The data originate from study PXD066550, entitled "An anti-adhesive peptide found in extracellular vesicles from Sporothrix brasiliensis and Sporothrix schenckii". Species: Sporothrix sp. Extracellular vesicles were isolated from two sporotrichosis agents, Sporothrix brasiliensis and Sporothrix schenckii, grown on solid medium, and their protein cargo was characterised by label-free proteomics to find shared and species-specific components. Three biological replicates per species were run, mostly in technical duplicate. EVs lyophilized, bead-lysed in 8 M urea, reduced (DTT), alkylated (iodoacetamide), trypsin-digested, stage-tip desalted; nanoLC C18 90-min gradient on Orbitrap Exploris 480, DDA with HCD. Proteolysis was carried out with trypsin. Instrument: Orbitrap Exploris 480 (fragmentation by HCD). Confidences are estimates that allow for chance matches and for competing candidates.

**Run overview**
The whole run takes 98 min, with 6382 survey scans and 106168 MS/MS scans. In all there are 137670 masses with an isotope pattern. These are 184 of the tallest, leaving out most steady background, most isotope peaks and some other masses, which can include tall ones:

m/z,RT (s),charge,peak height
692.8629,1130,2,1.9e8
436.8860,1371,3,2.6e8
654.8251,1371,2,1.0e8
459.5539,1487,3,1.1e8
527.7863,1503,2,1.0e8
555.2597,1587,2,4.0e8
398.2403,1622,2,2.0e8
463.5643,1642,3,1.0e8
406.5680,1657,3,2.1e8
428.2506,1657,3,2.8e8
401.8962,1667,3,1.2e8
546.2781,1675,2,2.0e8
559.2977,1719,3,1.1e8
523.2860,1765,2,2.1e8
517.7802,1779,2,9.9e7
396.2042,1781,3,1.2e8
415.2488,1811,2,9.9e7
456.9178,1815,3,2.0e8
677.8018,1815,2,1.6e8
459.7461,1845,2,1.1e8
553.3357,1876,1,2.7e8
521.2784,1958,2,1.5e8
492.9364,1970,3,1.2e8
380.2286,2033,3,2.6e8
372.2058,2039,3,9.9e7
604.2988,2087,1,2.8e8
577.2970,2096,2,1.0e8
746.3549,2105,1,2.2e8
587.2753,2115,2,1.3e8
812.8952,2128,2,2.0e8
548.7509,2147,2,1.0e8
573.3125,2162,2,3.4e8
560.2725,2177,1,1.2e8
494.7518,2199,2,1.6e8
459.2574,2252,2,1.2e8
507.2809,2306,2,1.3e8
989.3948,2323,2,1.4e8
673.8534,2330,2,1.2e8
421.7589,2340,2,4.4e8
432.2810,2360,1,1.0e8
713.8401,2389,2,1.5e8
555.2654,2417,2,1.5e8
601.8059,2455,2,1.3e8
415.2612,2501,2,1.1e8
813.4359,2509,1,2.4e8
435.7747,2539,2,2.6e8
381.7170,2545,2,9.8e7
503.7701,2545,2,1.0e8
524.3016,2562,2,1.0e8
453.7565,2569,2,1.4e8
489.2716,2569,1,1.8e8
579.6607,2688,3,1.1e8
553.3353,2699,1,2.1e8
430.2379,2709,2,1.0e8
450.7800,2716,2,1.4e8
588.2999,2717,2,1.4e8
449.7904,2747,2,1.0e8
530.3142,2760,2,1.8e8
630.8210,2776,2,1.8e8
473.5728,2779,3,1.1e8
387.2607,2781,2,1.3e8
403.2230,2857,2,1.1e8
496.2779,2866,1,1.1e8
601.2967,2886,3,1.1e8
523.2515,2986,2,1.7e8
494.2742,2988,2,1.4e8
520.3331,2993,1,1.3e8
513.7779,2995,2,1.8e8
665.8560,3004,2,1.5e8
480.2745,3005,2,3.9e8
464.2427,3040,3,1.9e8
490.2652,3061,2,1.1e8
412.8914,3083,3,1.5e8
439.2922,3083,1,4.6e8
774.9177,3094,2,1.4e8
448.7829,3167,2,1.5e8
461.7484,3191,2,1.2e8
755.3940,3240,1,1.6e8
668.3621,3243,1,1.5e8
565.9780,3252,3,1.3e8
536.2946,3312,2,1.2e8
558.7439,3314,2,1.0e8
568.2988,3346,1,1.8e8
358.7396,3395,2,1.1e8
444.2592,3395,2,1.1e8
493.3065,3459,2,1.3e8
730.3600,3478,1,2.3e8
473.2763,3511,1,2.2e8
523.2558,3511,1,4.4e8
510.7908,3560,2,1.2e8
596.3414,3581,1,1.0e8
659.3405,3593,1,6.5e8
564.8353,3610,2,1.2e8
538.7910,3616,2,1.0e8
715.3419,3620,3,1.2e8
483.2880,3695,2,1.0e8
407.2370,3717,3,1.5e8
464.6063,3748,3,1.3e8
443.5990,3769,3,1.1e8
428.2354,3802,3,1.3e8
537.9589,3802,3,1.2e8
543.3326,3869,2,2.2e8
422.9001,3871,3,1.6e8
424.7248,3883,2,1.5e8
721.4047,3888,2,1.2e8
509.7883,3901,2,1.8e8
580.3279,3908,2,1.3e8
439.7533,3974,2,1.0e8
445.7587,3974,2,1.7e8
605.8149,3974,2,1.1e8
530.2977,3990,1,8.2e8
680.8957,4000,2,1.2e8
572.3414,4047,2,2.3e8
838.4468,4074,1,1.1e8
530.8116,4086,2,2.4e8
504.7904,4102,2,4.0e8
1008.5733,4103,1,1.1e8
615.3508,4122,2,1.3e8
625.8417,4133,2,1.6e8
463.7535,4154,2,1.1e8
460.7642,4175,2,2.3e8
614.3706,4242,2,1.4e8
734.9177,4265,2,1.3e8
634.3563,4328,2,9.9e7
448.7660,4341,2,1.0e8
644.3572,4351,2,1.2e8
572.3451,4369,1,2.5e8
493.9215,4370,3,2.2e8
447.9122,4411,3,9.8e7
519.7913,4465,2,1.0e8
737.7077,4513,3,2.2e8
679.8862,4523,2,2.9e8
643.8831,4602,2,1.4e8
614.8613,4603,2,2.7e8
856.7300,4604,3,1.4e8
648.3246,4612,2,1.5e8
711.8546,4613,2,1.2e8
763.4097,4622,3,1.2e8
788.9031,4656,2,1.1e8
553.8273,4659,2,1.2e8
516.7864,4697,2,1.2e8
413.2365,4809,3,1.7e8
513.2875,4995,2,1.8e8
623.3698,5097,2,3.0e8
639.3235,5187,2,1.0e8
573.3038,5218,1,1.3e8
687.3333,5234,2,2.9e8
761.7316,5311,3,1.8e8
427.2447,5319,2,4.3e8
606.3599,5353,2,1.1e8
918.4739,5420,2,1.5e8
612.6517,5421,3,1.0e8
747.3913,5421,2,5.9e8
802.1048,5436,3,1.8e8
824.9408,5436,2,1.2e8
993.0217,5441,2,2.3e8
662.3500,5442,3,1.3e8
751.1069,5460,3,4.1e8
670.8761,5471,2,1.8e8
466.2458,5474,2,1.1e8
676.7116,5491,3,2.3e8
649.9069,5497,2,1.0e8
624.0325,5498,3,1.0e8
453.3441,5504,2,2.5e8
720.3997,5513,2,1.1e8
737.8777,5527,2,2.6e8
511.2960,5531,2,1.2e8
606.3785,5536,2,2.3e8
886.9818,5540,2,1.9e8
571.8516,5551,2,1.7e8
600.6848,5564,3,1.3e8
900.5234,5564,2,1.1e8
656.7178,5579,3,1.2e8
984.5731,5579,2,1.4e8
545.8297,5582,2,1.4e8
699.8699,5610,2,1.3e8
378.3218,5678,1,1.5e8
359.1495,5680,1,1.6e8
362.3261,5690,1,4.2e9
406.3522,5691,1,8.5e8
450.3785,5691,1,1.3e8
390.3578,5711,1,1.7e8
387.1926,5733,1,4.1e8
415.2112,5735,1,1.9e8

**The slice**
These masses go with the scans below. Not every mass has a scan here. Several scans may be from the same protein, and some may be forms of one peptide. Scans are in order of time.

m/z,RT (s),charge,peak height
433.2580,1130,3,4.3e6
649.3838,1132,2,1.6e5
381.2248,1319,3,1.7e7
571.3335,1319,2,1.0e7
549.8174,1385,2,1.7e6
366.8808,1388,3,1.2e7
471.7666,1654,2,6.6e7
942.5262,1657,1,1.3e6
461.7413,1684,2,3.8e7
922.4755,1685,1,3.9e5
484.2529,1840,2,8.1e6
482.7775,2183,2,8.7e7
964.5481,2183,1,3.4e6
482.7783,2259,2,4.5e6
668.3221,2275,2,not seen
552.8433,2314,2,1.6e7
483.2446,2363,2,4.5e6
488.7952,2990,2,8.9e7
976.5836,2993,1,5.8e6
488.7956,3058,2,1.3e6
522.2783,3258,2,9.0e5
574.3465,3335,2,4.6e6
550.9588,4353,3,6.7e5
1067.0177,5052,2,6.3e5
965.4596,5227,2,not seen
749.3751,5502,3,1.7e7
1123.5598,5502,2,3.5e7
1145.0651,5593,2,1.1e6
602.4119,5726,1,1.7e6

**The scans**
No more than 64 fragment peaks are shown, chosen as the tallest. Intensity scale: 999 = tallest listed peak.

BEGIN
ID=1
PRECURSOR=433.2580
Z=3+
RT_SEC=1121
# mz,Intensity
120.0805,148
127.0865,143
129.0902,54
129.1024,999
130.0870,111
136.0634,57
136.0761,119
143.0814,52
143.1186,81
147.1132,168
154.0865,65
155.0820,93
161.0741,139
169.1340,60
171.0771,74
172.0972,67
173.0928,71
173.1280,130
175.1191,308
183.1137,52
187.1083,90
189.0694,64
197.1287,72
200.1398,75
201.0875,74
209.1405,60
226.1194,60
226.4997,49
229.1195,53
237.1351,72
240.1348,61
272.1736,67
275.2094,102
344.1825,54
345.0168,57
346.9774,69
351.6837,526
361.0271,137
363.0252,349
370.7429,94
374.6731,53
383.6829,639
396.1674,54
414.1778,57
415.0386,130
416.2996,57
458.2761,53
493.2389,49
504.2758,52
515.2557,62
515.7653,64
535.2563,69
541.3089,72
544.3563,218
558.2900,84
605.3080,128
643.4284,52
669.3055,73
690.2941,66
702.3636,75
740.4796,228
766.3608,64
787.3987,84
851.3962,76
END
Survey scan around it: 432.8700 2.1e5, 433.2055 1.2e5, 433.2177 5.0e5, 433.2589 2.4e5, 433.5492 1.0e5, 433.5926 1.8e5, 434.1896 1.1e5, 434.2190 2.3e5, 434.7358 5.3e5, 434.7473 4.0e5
Best match: AKAEGTPVQLKR (confidence 0.99)
Matched peaks:
127.09	b3-H2O^2+
175.12	y1
183.11	b2-NH3
200.14	b2
370.74	y6^2+
416.30	y3
541.31	y10-NH3^2+
544.36	y4
558.29	b6
643.43	y5
740.48	y6

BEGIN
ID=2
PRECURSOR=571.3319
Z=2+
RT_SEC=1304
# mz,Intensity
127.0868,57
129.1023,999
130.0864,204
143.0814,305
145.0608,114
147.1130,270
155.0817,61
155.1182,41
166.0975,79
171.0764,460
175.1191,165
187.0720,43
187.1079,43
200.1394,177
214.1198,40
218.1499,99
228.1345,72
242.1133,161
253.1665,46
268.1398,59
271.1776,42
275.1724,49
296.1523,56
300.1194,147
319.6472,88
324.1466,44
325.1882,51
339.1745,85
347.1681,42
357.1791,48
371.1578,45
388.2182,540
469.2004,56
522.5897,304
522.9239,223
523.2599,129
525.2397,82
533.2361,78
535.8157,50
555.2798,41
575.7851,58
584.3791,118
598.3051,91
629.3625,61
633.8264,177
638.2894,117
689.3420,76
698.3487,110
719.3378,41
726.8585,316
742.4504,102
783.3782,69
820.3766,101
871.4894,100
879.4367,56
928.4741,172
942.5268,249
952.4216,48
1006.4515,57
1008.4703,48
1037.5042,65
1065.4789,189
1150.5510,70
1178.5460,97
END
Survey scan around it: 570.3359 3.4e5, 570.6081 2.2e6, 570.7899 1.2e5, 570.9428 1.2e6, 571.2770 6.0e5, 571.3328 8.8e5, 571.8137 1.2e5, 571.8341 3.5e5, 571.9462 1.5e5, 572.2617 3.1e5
Best match: AKAEGTPVQLK (confidence 0.90)
Matched peaks:
129.10	y1-H2O
130.09	y1-NH3
147.11	y1
200.14	b2
253.17	b3-H2O
271.18	b3
535.82	y10^2+
584.38	y5
742.45	y7
871.49	y8
942.53	y9

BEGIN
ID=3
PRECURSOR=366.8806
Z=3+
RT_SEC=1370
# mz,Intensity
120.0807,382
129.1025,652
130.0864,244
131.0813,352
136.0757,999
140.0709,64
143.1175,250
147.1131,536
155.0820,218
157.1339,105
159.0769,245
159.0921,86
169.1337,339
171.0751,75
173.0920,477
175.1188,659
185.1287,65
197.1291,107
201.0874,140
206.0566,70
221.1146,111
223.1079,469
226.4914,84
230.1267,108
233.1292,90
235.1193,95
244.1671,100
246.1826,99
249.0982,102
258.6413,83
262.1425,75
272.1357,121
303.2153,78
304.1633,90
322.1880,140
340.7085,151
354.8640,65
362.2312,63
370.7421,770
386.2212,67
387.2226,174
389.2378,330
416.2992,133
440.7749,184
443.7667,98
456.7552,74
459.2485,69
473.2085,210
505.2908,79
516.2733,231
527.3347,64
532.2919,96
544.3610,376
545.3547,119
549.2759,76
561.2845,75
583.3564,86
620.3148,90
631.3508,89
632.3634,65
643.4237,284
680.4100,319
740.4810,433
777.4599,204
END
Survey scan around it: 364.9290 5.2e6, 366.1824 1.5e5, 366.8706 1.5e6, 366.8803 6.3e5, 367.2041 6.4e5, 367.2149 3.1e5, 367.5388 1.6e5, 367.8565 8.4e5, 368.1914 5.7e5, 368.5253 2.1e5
Compared with scan 1, this peptide measures about 199.13 Da lighter. Shared peaks include scan 1's y1, y3, y4, y5, y6 and y6^2+.
Best match: AEGTPVQLKR (confidence 0.99)
Matched peaks:
173.09	a2
175.12	y1
201.09	b2
303.22	y2
362.23	y6-NH3^2+
370.74	y6^2+
416.30	y3
440.77	y8-H2O^2+
505.29	y9-H2O^2+
527.33	y4-NH3
544.36	y4
643.42	y5
740.48	y6

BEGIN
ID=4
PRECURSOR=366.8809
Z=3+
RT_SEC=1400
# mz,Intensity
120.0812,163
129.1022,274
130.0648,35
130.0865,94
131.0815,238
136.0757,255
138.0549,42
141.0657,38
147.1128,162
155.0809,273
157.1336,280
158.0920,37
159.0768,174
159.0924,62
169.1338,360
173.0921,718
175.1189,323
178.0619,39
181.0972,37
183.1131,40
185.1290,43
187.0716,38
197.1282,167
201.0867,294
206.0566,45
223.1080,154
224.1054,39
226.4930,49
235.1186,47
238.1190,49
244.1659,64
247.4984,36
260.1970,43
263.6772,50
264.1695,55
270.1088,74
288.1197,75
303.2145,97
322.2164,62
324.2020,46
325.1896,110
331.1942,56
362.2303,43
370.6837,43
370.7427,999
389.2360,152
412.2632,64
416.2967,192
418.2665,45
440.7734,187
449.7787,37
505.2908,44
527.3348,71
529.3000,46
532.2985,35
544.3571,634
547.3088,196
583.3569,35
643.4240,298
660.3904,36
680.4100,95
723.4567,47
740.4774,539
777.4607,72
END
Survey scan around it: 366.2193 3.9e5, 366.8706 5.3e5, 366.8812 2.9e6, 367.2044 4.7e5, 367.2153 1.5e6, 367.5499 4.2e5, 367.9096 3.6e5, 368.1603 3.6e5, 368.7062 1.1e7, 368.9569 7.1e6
Same precursor as scan 3. The peaks in common include scan 3's b2, y1, y2, y3, y4, y5, y6 and y6^2+.
Best match: AEGTPVQLKR (confidence 0.99)
Matched peaks:
131.08	internal GT-CO
141.07	internal GT-H2O
158.09	y1-NH3
159.08	internal GT
169.13	internal PV-CO
173.09	a2
175.12	y1
187.07	internal EG
197.13	internal PV
201.09	b2
264.17	y4-NH3^2+
270.11	internal EGT-H2O
288.12	internal EGT
303.21	y2
322.22	y5^2+
325.19	internal PVQ
362.23	y6-NH3^2+
370.74	y6^2+
412.26	y7-H2O^2+
416.30	y3
440.77	y8-H2O^2+
449.78	y8^2+
505.29	y9-H2O^2+
527.33	y4-NH3
544.36	y4
643.42	y5
723.46	y6-NH3
740.48	y6

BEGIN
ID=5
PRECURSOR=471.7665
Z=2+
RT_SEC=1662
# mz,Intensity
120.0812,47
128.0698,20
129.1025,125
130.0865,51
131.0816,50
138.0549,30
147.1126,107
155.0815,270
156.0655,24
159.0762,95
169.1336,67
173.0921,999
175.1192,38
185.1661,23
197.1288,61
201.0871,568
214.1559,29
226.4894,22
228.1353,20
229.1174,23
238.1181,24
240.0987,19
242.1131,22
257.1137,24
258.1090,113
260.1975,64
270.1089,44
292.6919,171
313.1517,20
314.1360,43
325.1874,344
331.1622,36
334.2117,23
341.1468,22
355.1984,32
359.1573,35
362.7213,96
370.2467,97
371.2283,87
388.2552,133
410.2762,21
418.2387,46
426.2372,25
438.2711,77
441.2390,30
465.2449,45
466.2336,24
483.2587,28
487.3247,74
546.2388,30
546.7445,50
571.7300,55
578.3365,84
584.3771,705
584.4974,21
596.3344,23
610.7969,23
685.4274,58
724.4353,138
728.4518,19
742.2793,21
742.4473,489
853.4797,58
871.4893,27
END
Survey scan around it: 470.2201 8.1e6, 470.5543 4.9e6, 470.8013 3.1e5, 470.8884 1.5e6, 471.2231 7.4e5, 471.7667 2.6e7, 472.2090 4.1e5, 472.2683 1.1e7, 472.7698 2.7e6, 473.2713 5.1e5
Against scan 3, the neutral mass is about 156.10 Da lighter. Shared peaks include that scan's b2. Moved by the same mass: that scan's y2 to 147.11 (y1 here), y3 to 260.20 (y2 here), y4 to 388.26 (y3 here), y5 to 487.32 (y4 here), y6 to 584.38 (y5 here).
Best match: AEGTPVQLK (confidence 0.99)
Matched peaks:
129.10	y1-H2O
130.09	y1-NH3
131.08	internal GT-CO
147.11	y1
159.08	internal GT
169.13	internal PV-CO
173.09	a2
197.13	internal PV
201.09	b2
228.14	internal VQ
240.10	b3-H2O
258.11	b3
260.20	y2
292.69	y5^2+
325.19	internal PVQ
331.16	a4
334.21	y6-H2O^2+
341.15	b4-H2O
355.20	internal GTPV
359.16	b4
362.72	y7-H2O^2+
370.25	y3-H2O
371.23	y3-NH3
388.26	y3
426.24	internal TPVQ
438.27	internal PVQL
487.32	y4
584.38	y5
685.43	y6
724.44	y7-H2O
742.45	y7
853.48	y8-H2O
871.49	y8

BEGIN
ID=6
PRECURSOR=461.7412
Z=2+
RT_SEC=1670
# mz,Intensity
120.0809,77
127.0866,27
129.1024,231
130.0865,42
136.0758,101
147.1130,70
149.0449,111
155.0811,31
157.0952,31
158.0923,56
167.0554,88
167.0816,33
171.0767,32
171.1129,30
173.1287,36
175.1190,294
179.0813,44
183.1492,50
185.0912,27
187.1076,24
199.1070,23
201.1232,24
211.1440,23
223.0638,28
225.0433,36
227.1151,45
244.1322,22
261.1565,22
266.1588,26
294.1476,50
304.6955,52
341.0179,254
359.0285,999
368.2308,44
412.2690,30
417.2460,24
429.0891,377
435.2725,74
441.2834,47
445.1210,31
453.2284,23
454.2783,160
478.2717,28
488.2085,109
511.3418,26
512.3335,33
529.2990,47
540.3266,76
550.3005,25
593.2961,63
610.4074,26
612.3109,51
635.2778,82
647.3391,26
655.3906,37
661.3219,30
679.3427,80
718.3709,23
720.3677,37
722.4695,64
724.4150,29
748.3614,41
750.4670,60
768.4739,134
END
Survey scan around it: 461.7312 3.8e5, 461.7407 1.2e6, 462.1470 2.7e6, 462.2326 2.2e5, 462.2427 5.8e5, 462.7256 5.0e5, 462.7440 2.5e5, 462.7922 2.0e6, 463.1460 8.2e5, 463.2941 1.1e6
Best match: SREDFLR (confidence 0.95)
Matched peaks:
120.08	imm F
158.09	y1-NH3
175.12	y1
227.12	b2-NH3
435.27	y3
453.23	p-NH3^2+
488.21	b4
550.30	y4
635.28	b5
661.32	y5-H2O
679.34	y5
720.37	a6
748.36	b6

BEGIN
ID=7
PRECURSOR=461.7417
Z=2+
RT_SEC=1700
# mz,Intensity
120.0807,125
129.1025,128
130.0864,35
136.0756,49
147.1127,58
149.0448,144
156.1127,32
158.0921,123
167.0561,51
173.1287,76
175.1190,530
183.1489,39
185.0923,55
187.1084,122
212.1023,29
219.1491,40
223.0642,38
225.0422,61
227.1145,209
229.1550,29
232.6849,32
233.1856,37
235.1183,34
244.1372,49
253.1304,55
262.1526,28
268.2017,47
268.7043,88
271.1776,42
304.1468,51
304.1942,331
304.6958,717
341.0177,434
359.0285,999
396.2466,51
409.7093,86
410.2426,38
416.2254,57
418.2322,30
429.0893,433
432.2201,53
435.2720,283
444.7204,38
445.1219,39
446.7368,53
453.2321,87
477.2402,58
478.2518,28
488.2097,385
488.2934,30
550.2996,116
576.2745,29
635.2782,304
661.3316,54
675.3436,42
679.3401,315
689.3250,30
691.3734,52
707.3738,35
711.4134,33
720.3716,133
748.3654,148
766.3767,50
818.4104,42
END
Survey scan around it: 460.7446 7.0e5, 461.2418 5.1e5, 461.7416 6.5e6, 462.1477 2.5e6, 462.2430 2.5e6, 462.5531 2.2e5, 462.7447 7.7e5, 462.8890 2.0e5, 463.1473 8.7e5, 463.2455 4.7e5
The same precursor as scan 6. The peaks in common include scan 6's b4, b5, b6, y1, y3, y4 and y5.
Best match: SREDFLR (confidence 0.99)
Matched peaks:
120.08	imm F
158.09	y1-NH3
175.12	y1
227.11	b2-NH3
244.14	b2
271.18	y2-NH3
409.71	y6-NH3^2+
435.27	y3
453.23	p-NH3^2+
488.21	b4
550.30	y4
635.28	b5
661.33	y5-H2O
679.34	y5
720.37	a6
748.37	b6
818.41	y6-NH3

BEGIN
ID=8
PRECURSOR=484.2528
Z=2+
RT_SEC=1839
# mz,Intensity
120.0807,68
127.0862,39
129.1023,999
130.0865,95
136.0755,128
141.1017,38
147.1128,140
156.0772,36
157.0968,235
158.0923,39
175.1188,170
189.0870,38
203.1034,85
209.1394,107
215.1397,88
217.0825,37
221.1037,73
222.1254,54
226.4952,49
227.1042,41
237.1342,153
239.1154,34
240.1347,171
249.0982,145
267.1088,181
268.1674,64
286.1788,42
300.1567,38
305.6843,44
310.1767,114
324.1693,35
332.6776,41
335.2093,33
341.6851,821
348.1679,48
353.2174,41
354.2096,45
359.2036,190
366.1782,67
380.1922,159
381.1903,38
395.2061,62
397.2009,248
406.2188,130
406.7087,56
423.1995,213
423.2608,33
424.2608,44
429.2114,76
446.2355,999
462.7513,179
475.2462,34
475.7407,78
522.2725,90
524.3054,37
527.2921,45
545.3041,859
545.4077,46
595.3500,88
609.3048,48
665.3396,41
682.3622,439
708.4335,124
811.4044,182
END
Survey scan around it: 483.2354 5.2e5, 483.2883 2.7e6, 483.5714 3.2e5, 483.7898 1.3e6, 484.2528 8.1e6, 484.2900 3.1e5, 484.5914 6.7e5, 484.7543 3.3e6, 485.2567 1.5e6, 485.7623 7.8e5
Best match: (carb)-IEHVSPSR (confidence 0.90)
Matched peaks:
129.10	a1
157.10	b1
158.09	y1-NH3
175.12	y1
209.14	internal HV-CO
237.13	internal HV
239.12	internal EH-CO
249.10	internal EH-H2O
267.11	internal EH
324.17	internal HVS
332.68	y6-H2O^2+
341.69	y6^2+
348.17	internal EHV-H2O
359.20	y3
366.18	internal EHV
395.21	a3
423.20	b3
429.21	y4-NH3
446.24	y4
475.25	p-H2O^2+
475.74	p-NH3^2+
522.27	b4
527.29	y5-H2O
545.30	y5
609.30	b5
665.34	y6-NH3
682.36	y6
811.40	y7

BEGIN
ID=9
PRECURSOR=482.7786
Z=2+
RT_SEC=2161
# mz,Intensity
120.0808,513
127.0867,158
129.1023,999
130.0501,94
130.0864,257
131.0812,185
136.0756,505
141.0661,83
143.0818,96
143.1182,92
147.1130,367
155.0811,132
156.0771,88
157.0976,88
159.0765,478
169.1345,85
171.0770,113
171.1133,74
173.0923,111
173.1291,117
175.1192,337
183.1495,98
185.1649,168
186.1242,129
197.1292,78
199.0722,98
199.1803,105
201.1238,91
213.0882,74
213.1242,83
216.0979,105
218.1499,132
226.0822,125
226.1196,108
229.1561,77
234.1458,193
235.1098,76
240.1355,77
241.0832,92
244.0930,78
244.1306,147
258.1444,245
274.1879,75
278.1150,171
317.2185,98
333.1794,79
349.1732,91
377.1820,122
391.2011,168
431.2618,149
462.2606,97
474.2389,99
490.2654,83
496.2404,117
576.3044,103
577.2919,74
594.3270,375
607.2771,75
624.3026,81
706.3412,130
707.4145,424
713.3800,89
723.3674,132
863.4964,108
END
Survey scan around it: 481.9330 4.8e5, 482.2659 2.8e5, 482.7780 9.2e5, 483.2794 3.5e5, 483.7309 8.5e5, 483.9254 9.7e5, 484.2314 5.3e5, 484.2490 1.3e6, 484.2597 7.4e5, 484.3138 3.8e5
Best match: TGVIYNVAK (confidence 0.99)
Matched peaks:
129.10	y1-H2O
130.09	y1-NH3
131.08	a2
136.08	imm Y
141.07	b2-H2O
147.11	y1
159.08	b2
201.12	y2-NH3
218.15	y2
240.14	b3-H2O
258.14	b3
317.22	y3
377.18	internal YNV
391.20	internal IYN
431.26	y4
490.27	internal VIYN
594.33	y5
707.41	y6
863.50	y8

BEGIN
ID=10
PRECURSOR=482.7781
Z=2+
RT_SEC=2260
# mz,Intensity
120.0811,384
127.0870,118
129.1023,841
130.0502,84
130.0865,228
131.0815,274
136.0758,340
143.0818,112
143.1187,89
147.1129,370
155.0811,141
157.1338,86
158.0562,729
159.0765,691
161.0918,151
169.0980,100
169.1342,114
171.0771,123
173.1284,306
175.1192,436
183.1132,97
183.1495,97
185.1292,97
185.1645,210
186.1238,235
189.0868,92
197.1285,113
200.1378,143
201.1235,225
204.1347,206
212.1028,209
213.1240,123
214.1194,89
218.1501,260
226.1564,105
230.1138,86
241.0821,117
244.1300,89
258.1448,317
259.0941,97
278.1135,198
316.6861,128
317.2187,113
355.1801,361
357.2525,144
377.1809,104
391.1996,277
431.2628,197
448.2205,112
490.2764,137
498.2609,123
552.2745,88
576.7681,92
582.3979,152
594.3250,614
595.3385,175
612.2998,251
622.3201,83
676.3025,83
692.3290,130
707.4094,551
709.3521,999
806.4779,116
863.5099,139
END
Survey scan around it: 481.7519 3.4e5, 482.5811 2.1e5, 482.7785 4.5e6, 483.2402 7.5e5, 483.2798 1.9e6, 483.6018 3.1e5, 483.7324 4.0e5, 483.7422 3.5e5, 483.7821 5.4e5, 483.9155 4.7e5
Same precursor as scan 9, but 2 min later. Shared peaks include scan 9's b2, b3, y1, y2, y3, y4, y5 and y6.
Best match: TGVIYNVAK (confidence 0.99)
Matched peaks:
129.10	y1-H2O
130.09	y1-NH3
131.08	a2
136.08	imm Y
147.11	y1
159.08	b2
200.14	y2-H2O
201.12	y2-NH3
218.15	y2
258.14	b3
317.22	y3
377.18	internal YNV
391.20	internal IYN
431.26	y4
448.22	internal YNVA
594.33	y5
707.41	y6
806.48	y7

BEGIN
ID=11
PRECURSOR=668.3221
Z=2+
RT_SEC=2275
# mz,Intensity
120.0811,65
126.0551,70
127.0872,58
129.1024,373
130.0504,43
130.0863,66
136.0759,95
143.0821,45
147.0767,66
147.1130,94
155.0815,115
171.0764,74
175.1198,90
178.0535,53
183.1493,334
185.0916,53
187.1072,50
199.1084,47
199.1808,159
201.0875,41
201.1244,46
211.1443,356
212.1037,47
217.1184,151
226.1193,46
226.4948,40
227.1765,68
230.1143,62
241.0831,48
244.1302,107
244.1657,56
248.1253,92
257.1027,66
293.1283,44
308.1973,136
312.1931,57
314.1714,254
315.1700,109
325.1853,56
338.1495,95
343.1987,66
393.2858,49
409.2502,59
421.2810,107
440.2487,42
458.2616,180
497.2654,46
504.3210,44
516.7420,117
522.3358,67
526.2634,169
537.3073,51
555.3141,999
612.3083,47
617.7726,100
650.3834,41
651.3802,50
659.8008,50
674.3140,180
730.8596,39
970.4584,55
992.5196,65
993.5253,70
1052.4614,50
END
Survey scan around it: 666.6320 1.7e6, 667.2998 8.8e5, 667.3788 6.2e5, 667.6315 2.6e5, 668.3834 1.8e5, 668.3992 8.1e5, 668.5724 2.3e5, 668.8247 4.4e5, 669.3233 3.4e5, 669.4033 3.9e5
Best match: unidentified

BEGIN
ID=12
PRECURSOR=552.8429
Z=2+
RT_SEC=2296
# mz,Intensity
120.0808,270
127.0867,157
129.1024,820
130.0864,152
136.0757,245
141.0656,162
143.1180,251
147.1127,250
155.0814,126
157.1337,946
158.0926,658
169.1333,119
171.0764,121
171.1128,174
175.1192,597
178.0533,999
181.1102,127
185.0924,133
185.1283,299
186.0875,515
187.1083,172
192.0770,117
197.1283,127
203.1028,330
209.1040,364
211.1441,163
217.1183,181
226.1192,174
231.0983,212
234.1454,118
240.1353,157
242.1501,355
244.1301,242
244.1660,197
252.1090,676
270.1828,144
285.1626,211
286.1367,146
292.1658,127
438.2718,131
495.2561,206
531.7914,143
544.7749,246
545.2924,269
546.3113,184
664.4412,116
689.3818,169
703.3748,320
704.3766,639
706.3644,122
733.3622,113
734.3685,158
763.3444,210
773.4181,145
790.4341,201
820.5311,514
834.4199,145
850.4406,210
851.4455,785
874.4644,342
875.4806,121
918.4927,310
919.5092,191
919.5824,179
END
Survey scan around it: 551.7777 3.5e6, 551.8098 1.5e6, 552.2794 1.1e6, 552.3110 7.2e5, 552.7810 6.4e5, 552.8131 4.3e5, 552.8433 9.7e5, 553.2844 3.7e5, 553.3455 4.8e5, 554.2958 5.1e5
Best match: NAVGVIIYKK (confidence 0.80)
Matched peaks:
129.10	y1-H2O
130.09	y1-NH3
136.08	imm Y
147.11	y1
158.09	a2
186.09	b2
438.27	y3
664.44	y5
820.53	y7
Looks chimeric with: ALGATGGVEISK [z=2] - b2 185.13, y2 234.15, b3 242.15, y7 689.38, y8 790.43, y10 918.49

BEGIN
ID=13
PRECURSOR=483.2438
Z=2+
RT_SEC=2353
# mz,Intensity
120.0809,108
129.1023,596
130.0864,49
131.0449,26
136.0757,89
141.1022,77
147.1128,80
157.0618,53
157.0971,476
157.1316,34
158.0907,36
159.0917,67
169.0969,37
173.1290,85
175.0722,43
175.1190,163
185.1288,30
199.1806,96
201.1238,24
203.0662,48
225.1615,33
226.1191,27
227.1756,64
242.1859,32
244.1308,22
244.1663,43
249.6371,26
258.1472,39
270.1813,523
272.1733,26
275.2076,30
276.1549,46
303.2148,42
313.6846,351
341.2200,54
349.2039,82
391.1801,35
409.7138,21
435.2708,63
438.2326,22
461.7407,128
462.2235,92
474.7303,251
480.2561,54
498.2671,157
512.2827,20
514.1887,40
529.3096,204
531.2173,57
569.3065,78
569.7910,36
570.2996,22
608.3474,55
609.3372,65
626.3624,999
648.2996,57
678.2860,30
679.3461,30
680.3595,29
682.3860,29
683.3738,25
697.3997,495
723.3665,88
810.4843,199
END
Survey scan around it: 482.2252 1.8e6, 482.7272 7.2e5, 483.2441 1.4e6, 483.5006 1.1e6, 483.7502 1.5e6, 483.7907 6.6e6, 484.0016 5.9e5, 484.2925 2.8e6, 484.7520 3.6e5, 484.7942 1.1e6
Best match: (carb)-SREDFLR (confidence 0.30)
Matched peaks:
120.08	imm F
131.04	b1
158.09	y1-NH3
175.12	y1
409.71	y6-NH3^2+
435.27	y3
474.73	p-NH3^2+
514.19	b4-NH3
531.22	b4
678.29	b5
679.35	y5

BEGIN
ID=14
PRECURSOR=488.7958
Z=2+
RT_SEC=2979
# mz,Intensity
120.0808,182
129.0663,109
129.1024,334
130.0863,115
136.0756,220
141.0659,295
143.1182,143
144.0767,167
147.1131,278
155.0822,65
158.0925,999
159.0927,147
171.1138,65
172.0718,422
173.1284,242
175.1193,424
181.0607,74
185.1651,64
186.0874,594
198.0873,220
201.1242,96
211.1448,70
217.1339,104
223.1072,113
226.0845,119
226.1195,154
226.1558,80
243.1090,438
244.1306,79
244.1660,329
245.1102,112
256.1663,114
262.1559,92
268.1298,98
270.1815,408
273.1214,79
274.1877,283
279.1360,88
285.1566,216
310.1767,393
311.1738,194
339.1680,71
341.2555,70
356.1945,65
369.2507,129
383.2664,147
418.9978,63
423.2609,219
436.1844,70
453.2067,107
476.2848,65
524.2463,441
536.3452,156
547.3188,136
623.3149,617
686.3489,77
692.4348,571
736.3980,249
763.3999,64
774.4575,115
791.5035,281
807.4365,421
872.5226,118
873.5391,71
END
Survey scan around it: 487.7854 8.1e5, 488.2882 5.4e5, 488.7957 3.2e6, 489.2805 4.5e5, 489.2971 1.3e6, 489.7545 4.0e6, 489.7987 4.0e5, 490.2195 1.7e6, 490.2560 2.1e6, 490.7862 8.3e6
Best match: NAVGVIIYK (confidence 0.99)
Matched peaks:
129.10	y1-H2O
130.09	y1-NH3
136.08	imm Y
147.11	y1
158.09	a2
186.09	b2
256.17	internal VGV
268.13	b3-NH3
270.18	internal GVI
285.16	b3
310.18	y2
369.25	internal VGVI
383.27	internal GVII
423.26	y3
536.35	y4
692.43	y6
791.50	y7

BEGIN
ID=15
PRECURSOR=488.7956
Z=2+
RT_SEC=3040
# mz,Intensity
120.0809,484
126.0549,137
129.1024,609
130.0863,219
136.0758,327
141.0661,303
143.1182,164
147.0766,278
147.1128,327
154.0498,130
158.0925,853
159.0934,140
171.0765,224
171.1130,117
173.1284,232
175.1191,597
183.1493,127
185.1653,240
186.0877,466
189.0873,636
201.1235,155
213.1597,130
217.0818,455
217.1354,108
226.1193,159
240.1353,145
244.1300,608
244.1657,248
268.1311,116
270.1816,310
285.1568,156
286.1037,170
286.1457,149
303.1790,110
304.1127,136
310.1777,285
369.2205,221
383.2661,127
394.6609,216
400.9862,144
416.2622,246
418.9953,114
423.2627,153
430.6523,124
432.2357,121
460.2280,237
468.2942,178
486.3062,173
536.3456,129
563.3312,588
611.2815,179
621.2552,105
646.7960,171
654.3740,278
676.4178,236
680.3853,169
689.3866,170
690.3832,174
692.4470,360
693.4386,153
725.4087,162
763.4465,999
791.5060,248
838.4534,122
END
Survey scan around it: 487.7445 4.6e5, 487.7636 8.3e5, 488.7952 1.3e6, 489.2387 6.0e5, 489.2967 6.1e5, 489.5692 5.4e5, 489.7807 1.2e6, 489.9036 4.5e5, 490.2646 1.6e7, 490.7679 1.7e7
The same precursor as scan 14. Shared peaks include that scan's b2, b3, y1, y2, y3, y4 and y7.
Best match: NAVGVIIYK (confidence 0.99)
Matched peaks:
129.10	y1-H2O
130.09	y1-NH3
136.08	imm Y
147.11	y1
158.09	a2
186.09	b2
268.13	b3-NH3
270.18	internal GVI
285.16	b3
310.18	y2
383.27	internal GVII
423.26	y3
536.35	y4
791.51	y7

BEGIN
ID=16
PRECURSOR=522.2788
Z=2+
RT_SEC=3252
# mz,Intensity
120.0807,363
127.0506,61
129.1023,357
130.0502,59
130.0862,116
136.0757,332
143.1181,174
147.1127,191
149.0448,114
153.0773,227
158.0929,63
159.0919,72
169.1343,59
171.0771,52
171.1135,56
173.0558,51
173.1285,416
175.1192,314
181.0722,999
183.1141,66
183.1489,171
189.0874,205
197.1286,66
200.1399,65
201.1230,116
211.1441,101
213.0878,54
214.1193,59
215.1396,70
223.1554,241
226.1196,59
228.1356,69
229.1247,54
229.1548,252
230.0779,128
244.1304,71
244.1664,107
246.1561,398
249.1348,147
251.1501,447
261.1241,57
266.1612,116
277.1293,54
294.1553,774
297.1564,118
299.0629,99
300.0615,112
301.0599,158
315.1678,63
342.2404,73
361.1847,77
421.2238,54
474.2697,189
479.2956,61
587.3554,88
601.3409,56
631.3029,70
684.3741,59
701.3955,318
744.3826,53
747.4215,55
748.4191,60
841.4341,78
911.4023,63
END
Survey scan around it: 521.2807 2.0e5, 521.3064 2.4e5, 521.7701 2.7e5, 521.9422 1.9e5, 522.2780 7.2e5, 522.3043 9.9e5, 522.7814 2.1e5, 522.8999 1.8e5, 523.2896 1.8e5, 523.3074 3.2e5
Best match: GDGLNIIDAR (confidence 0.99)
Matched peaks:
158.09	y1-NH3
173.06	b2
175.12	y1
230.08	b3
246.16	y2
361.18	y3
474.27	y4
587.36	y5
684.37	y6-NH3
701.40	y6

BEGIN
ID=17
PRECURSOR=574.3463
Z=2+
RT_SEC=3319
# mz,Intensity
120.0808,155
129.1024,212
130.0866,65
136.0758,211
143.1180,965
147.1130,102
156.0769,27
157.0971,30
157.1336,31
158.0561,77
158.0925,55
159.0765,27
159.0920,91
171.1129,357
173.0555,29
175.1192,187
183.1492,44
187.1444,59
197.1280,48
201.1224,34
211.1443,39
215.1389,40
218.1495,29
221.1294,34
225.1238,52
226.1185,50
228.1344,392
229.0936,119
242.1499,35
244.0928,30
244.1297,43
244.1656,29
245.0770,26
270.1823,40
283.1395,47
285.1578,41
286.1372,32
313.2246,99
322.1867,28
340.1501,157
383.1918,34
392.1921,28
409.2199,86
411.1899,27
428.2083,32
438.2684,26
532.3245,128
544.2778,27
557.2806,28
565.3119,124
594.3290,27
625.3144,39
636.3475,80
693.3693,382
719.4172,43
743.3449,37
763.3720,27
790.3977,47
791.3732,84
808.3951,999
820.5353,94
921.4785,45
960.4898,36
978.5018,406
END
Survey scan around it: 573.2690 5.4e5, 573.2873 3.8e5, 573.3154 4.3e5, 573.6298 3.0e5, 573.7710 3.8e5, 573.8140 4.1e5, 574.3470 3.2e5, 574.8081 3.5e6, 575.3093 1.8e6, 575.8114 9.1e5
Best match: no peptide assigned

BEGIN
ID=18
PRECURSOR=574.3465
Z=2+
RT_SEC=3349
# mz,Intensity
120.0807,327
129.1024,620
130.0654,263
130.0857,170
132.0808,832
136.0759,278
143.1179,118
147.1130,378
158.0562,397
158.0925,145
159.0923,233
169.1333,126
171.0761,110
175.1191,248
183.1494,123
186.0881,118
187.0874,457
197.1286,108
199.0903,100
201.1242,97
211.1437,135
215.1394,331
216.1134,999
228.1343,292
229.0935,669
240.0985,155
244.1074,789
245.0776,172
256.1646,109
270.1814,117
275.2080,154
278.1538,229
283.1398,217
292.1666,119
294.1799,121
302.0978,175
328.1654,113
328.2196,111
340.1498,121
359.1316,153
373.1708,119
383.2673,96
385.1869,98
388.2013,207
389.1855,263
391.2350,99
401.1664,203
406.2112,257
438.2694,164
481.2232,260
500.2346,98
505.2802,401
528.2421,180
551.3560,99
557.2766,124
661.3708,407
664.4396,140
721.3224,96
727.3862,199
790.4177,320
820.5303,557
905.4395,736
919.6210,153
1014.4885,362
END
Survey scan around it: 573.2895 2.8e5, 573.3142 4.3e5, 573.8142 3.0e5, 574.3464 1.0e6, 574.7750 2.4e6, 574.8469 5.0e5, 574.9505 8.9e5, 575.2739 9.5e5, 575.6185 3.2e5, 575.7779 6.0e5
Best match: (carb)-NAVGVIIYKK (confidence 0.85)
Matched peaks:
129.10	y1-H2O
130.09	y1-NH3
136.08	imm Y
147.11	y1
158.06	b1
229.09	b2
275.21	y2
328.17	b3
385.19	b4
438.27	y3
551.36	y4
664.44	y5
820.53	y7

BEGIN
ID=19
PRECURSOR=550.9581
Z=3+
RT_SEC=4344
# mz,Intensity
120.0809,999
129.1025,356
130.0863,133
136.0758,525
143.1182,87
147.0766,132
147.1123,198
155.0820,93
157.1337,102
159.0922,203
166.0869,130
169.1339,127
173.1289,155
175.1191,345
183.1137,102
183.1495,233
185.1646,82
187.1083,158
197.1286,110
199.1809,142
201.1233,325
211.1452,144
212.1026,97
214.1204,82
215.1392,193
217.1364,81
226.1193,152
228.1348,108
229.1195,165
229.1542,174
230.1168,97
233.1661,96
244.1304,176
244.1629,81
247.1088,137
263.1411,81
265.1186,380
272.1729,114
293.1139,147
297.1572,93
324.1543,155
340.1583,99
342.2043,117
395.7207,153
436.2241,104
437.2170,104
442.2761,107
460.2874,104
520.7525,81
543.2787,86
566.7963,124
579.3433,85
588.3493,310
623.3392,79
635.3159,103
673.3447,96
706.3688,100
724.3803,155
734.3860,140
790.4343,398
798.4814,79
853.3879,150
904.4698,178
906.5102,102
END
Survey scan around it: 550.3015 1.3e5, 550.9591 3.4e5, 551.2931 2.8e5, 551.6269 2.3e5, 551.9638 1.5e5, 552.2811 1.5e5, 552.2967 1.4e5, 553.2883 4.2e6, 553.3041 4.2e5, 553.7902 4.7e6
Best match: EYLLDINPNHGLPR (confidence 0.99)
Matched peaks:
136.08	imm Y
175.12	y1
265.12	a2
272.17	y2
293.11	b2
342.20	internal LLD
395.72	y7^2+
442.28	y4
566.80	y10^2+
579.34	y5
623.34	y11^2+
790.43	y7
904.47	y8

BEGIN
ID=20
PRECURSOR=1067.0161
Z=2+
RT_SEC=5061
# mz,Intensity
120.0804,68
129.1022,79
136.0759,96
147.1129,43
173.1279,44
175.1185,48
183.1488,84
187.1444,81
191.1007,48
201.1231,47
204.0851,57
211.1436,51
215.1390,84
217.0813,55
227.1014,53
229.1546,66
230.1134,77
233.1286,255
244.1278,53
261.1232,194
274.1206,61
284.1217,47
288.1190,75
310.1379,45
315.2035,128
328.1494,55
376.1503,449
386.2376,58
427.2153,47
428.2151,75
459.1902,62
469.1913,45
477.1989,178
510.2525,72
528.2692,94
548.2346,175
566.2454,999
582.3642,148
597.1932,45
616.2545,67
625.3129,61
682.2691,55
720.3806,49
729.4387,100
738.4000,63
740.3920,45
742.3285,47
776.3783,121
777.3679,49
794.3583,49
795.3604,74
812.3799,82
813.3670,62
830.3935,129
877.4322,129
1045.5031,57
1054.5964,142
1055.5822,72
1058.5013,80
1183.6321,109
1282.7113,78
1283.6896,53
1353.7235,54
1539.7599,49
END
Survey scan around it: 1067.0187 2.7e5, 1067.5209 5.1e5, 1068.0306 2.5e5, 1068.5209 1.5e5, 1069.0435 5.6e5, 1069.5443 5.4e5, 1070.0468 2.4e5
Best match: TISLDDNAPETVTPIPYDTA (confidence 0.90)
Matched peaks:
136.08	imm Y
187.14	a2
191.10	y2
215.14	b2
288.12	y3-H2O
310.14	internal PET-H2O
328.15	internal PET
376.15	internal PYD
427.22	internal PETV
469.19	y4
477.20	internal PYDT
528.27	internal PETVT
548.23	y5-H2O
566.25	y5
742.33	b7-NH3
776.38	y7
812.38	b8-H2O
813.37	b8-NH3
830.39	b8
877.43	y8
1058.50	p-NH3^2+

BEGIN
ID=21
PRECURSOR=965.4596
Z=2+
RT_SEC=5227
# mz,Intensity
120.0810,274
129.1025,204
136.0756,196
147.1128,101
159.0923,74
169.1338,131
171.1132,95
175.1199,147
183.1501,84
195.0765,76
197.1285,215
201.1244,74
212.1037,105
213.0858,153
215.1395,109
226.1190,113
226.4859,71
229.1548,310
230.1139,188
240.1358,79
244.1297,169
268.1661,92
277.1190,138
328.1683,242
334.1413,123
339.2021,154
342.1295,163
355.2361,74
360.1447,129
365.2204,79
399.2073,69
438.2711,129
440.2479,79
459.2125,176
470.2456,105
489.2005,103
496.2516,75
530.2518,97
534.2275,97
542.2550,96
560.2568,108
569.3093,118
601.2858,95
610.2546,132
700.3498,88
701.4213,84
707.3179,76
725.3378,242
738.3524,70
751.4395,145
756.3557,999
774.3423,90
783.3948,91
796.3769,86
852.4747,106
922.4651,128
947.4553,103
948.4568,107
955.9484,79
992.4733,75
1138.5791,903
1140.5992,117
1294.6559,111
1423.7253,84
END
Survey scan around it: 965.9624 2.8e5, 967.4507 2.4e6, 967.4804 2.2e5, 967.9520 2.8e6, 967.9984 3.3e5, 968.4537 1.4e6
Best match: ETEFEGVPATIPYSFDK (confidence 0.90)
Matched peaks:
120.08	imm F
129.10	y1-H2O
136.08	imm Y
147.11	y1
213.09	b2-H2O
244.13	y2-H2O
268.17	internal VPA
334.14	internal FEG
342.13	b3-H2O
360.14	b3
489.20	b4-H2O
610.25	internal PYSFD
738.35	y6-H2O
756.36	y6
774.34	b7-H2O
1138.58	y10
1294.66	y12
1423.73	y13

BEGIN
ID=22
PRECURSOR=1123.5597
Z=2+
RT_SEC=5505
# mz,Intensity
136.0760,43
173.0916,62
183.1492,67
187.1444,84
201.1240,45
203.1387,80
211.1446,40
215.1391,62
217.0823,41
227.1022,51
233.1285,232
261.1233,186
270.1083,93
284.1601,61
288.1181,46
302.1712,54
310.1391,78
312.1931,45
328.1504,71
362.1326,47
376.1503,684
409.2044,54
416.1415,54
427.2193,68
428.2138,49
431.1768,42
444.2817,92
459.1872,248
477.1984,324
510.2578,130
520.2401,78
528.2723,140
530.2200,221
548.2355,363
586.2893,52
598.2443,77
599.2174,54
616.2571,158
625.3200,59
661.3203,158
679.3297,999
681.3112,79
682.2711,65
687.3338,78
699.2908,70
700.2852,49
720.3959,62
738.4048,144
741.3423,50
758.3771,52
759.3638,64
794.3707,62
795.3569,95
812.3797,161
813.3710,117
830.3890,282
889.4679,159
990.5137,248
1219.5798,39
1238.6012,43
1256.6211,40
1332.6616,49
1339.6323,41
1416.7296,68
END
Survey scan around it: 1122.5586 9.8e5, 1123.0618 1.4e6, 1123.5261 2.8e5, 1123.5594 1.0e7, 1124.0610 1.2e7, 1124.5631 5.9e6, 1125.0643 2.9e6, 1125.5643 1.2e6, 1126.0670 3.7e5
Against scan 20, the neutral mass is about 113.09 Da heavier. Shared peaks include that scan's b2 and b8. Shifted by that mass: that scan's y5 to 679.33 (y6 here), y7 to 889.47 (y8 here), y8 to 990.51 (y9 here).
Best match: TISLDDNAPETVTPIPYDTAI (confidence 0.90)
Matched peaks:
136.08	imm Y
187.14	a2
203.14	y2
215.14	b2
270.11	internal DTA-H2O
284.16	b3-H2O
288.12	internal DTA
302.17	b3
310.14	internal PET-H2O
312.19	internal TPI
328.15	internal PET
376.15	internal PYD
416.14	internal DDNA
427.22	internal PETV
431.18	internal SLDD
477.20	internal PYDT
548.24	internal PYDTA
586.29	internal PIPYD
625.32	internal PETVTP
661.32	y6-H2O
679.33	y6
687.33	internal PIPYDT
741.34	b7-H2O
812.38	b8-H2O
830.39	b8
889.47	y8
990.51	y9
1238.60	b12-H2O
1339.63	b13-H2O
1416.73	y13

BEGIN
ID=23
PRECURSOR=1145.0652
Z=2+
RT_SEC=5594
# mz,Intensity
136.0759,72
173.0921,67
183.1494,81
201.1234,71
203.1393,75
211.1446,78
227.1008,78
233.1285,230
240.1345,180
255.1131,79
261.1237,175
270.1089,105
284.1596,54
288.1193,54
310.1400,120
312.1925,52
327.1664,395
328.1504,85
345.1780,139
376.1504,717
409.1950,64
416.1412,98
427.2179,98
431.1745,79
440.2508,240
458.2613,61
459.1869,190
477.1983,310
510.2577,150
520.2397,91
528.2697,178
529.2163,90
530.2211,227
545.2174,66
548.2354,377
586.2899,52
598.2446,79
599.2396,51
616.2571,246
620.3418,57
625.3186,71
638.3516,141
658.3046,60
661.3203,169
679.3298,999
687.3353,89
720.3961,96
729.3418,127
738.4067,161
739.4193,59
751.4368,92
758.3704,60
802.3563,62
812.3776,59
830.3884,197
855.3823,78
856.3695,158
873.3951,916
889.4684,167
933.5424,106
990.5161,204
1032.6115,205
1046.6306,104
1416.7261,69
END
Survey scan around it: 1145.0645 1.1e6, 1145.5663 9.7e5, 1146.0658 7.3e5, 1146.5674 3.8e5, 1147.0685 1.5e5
Best match: (carb)-TISLDDNAPETVTPIPYDTAI (confidence 0.40)
Matched peaks:
136.08	imm Y
203.14	y2
240.13	b2-H2O
270.11	internal DTA-H2O
288.12	internal DTA
310.14	internal PET-H2O
312.19	internal TPI
327.17	b3-H2O
328.15	internal PET
345.18	b3
376.15	internal PYD
416.14	internal DDNA
427.22	internal PETV
431.17	internal SLDD
440.25	b4-H2O
458.26	b4
477.20	internal PYDT
528.27	internal PETVT
548.24	internal PYDTA
586.29	internal PIPYD
625.32	internal PETVTP
661.32	y6-H2O
679.33	y6
687.34	internal PIPYDT
802.36	b7
855.38	b8-H2O
856.37	b8-NH3
873.40	b8
889.47	y8
990.52	y9
1416.73	y13

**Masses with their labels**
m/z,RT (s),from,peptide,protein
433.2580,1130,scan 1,AKAEGTPVQLKR,RPL21A
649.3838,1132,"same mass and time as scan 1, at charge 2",AKAEGTPVQLKR,RPL21A
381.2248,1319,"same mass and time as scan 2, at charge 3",AKAEGTPVQLK,RPL21A
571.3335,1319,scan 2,AKAEGTPVQLK,RPL21A
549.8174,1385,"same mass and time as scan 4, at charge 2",AEGTPVQLKR,RPL21A
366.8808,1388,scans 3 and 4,AEGTPVQLKR,RPL21A
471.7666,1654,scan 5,AEGTPVQLK,RPL21A
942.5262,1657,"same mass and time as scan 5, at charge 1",AEGTPVQLK,RPL21A
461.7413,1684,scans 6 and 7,SREDFLR,RPL21A
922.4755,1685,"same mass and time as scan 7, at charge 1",SREDFLR,RPL21A
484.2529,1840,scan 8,(carb)-IEHVSPSR,RPL21A
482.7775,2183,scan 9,TGVIYNVAK,RPL21A
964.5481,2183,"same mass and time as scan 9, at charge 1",TGVIYNVAK,RPL21A
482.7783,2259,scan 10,TGVIYNVAK,RPL21A
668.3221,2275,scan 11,unknown,-
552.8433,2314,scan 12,NAVGVIIYKK (uncertain),"RPL21A, if the peptide is right"
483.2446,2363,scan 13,(carb)-SREDFLR (only a guess),"RPL21A, if the peptide is right"
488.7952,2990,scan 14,NAVGVIIYK,RPL21A
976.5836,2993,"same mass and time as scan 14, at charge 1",NAVGVIIYK,RPL21A
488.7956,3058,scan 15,NAVGVIIYK,RPL21A
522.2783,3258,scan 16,GDGLNIIDAR,Mannosyltransferase (A0ABP0BPW5)
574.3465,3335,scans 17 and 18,(carb)-NAVGVIIYKK,RPL21A
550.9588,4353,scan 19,EYLLDINPNHGLPR,Mannosyltransferase (A0ABP0BPW5)
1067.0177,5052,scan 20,TISLDDNAPETVTPIPYDTA,RPL21A
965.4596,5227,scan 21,ETEFEGVPATIPYSFDK,Mannosyltransferase (A0ABP0BPW5)
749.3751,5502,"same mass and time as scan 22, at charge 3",TISLDDNAPETVTPIPYDTAI,RPL21A
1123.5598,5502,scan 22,TISLDDNAPETVTPIPYDTAI,RPL21A
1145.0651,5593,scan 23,(carb)-TISLDDNAPETVTPIPYDTAI (only a guess),"RPL21A, if the peptide is right"
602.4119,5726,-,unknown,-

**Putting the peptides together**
- Scans 1, 2, 3, 4, 5, 6, 7, 8, 9, 10, 14, 15, 18, 20 and 22: 11 peptides of 60S ribosomal protein L21A (RPL21A, A0ABP0B8H9, Sporothrix eucalyptigena). These scans cover residues 61-79, 93-107, 119-130 and 140-160 of its 160 residues. Scans 12, 13 and 23 may belong here too.
- Scans 16, 19 and 21: 3 peptides of Mannosyltransferase (MNN4_1, A0ABP0BPW5, Sporothrix eucalyptigena). These scans cover residues 184-207 and 252-268 of its 335 residues.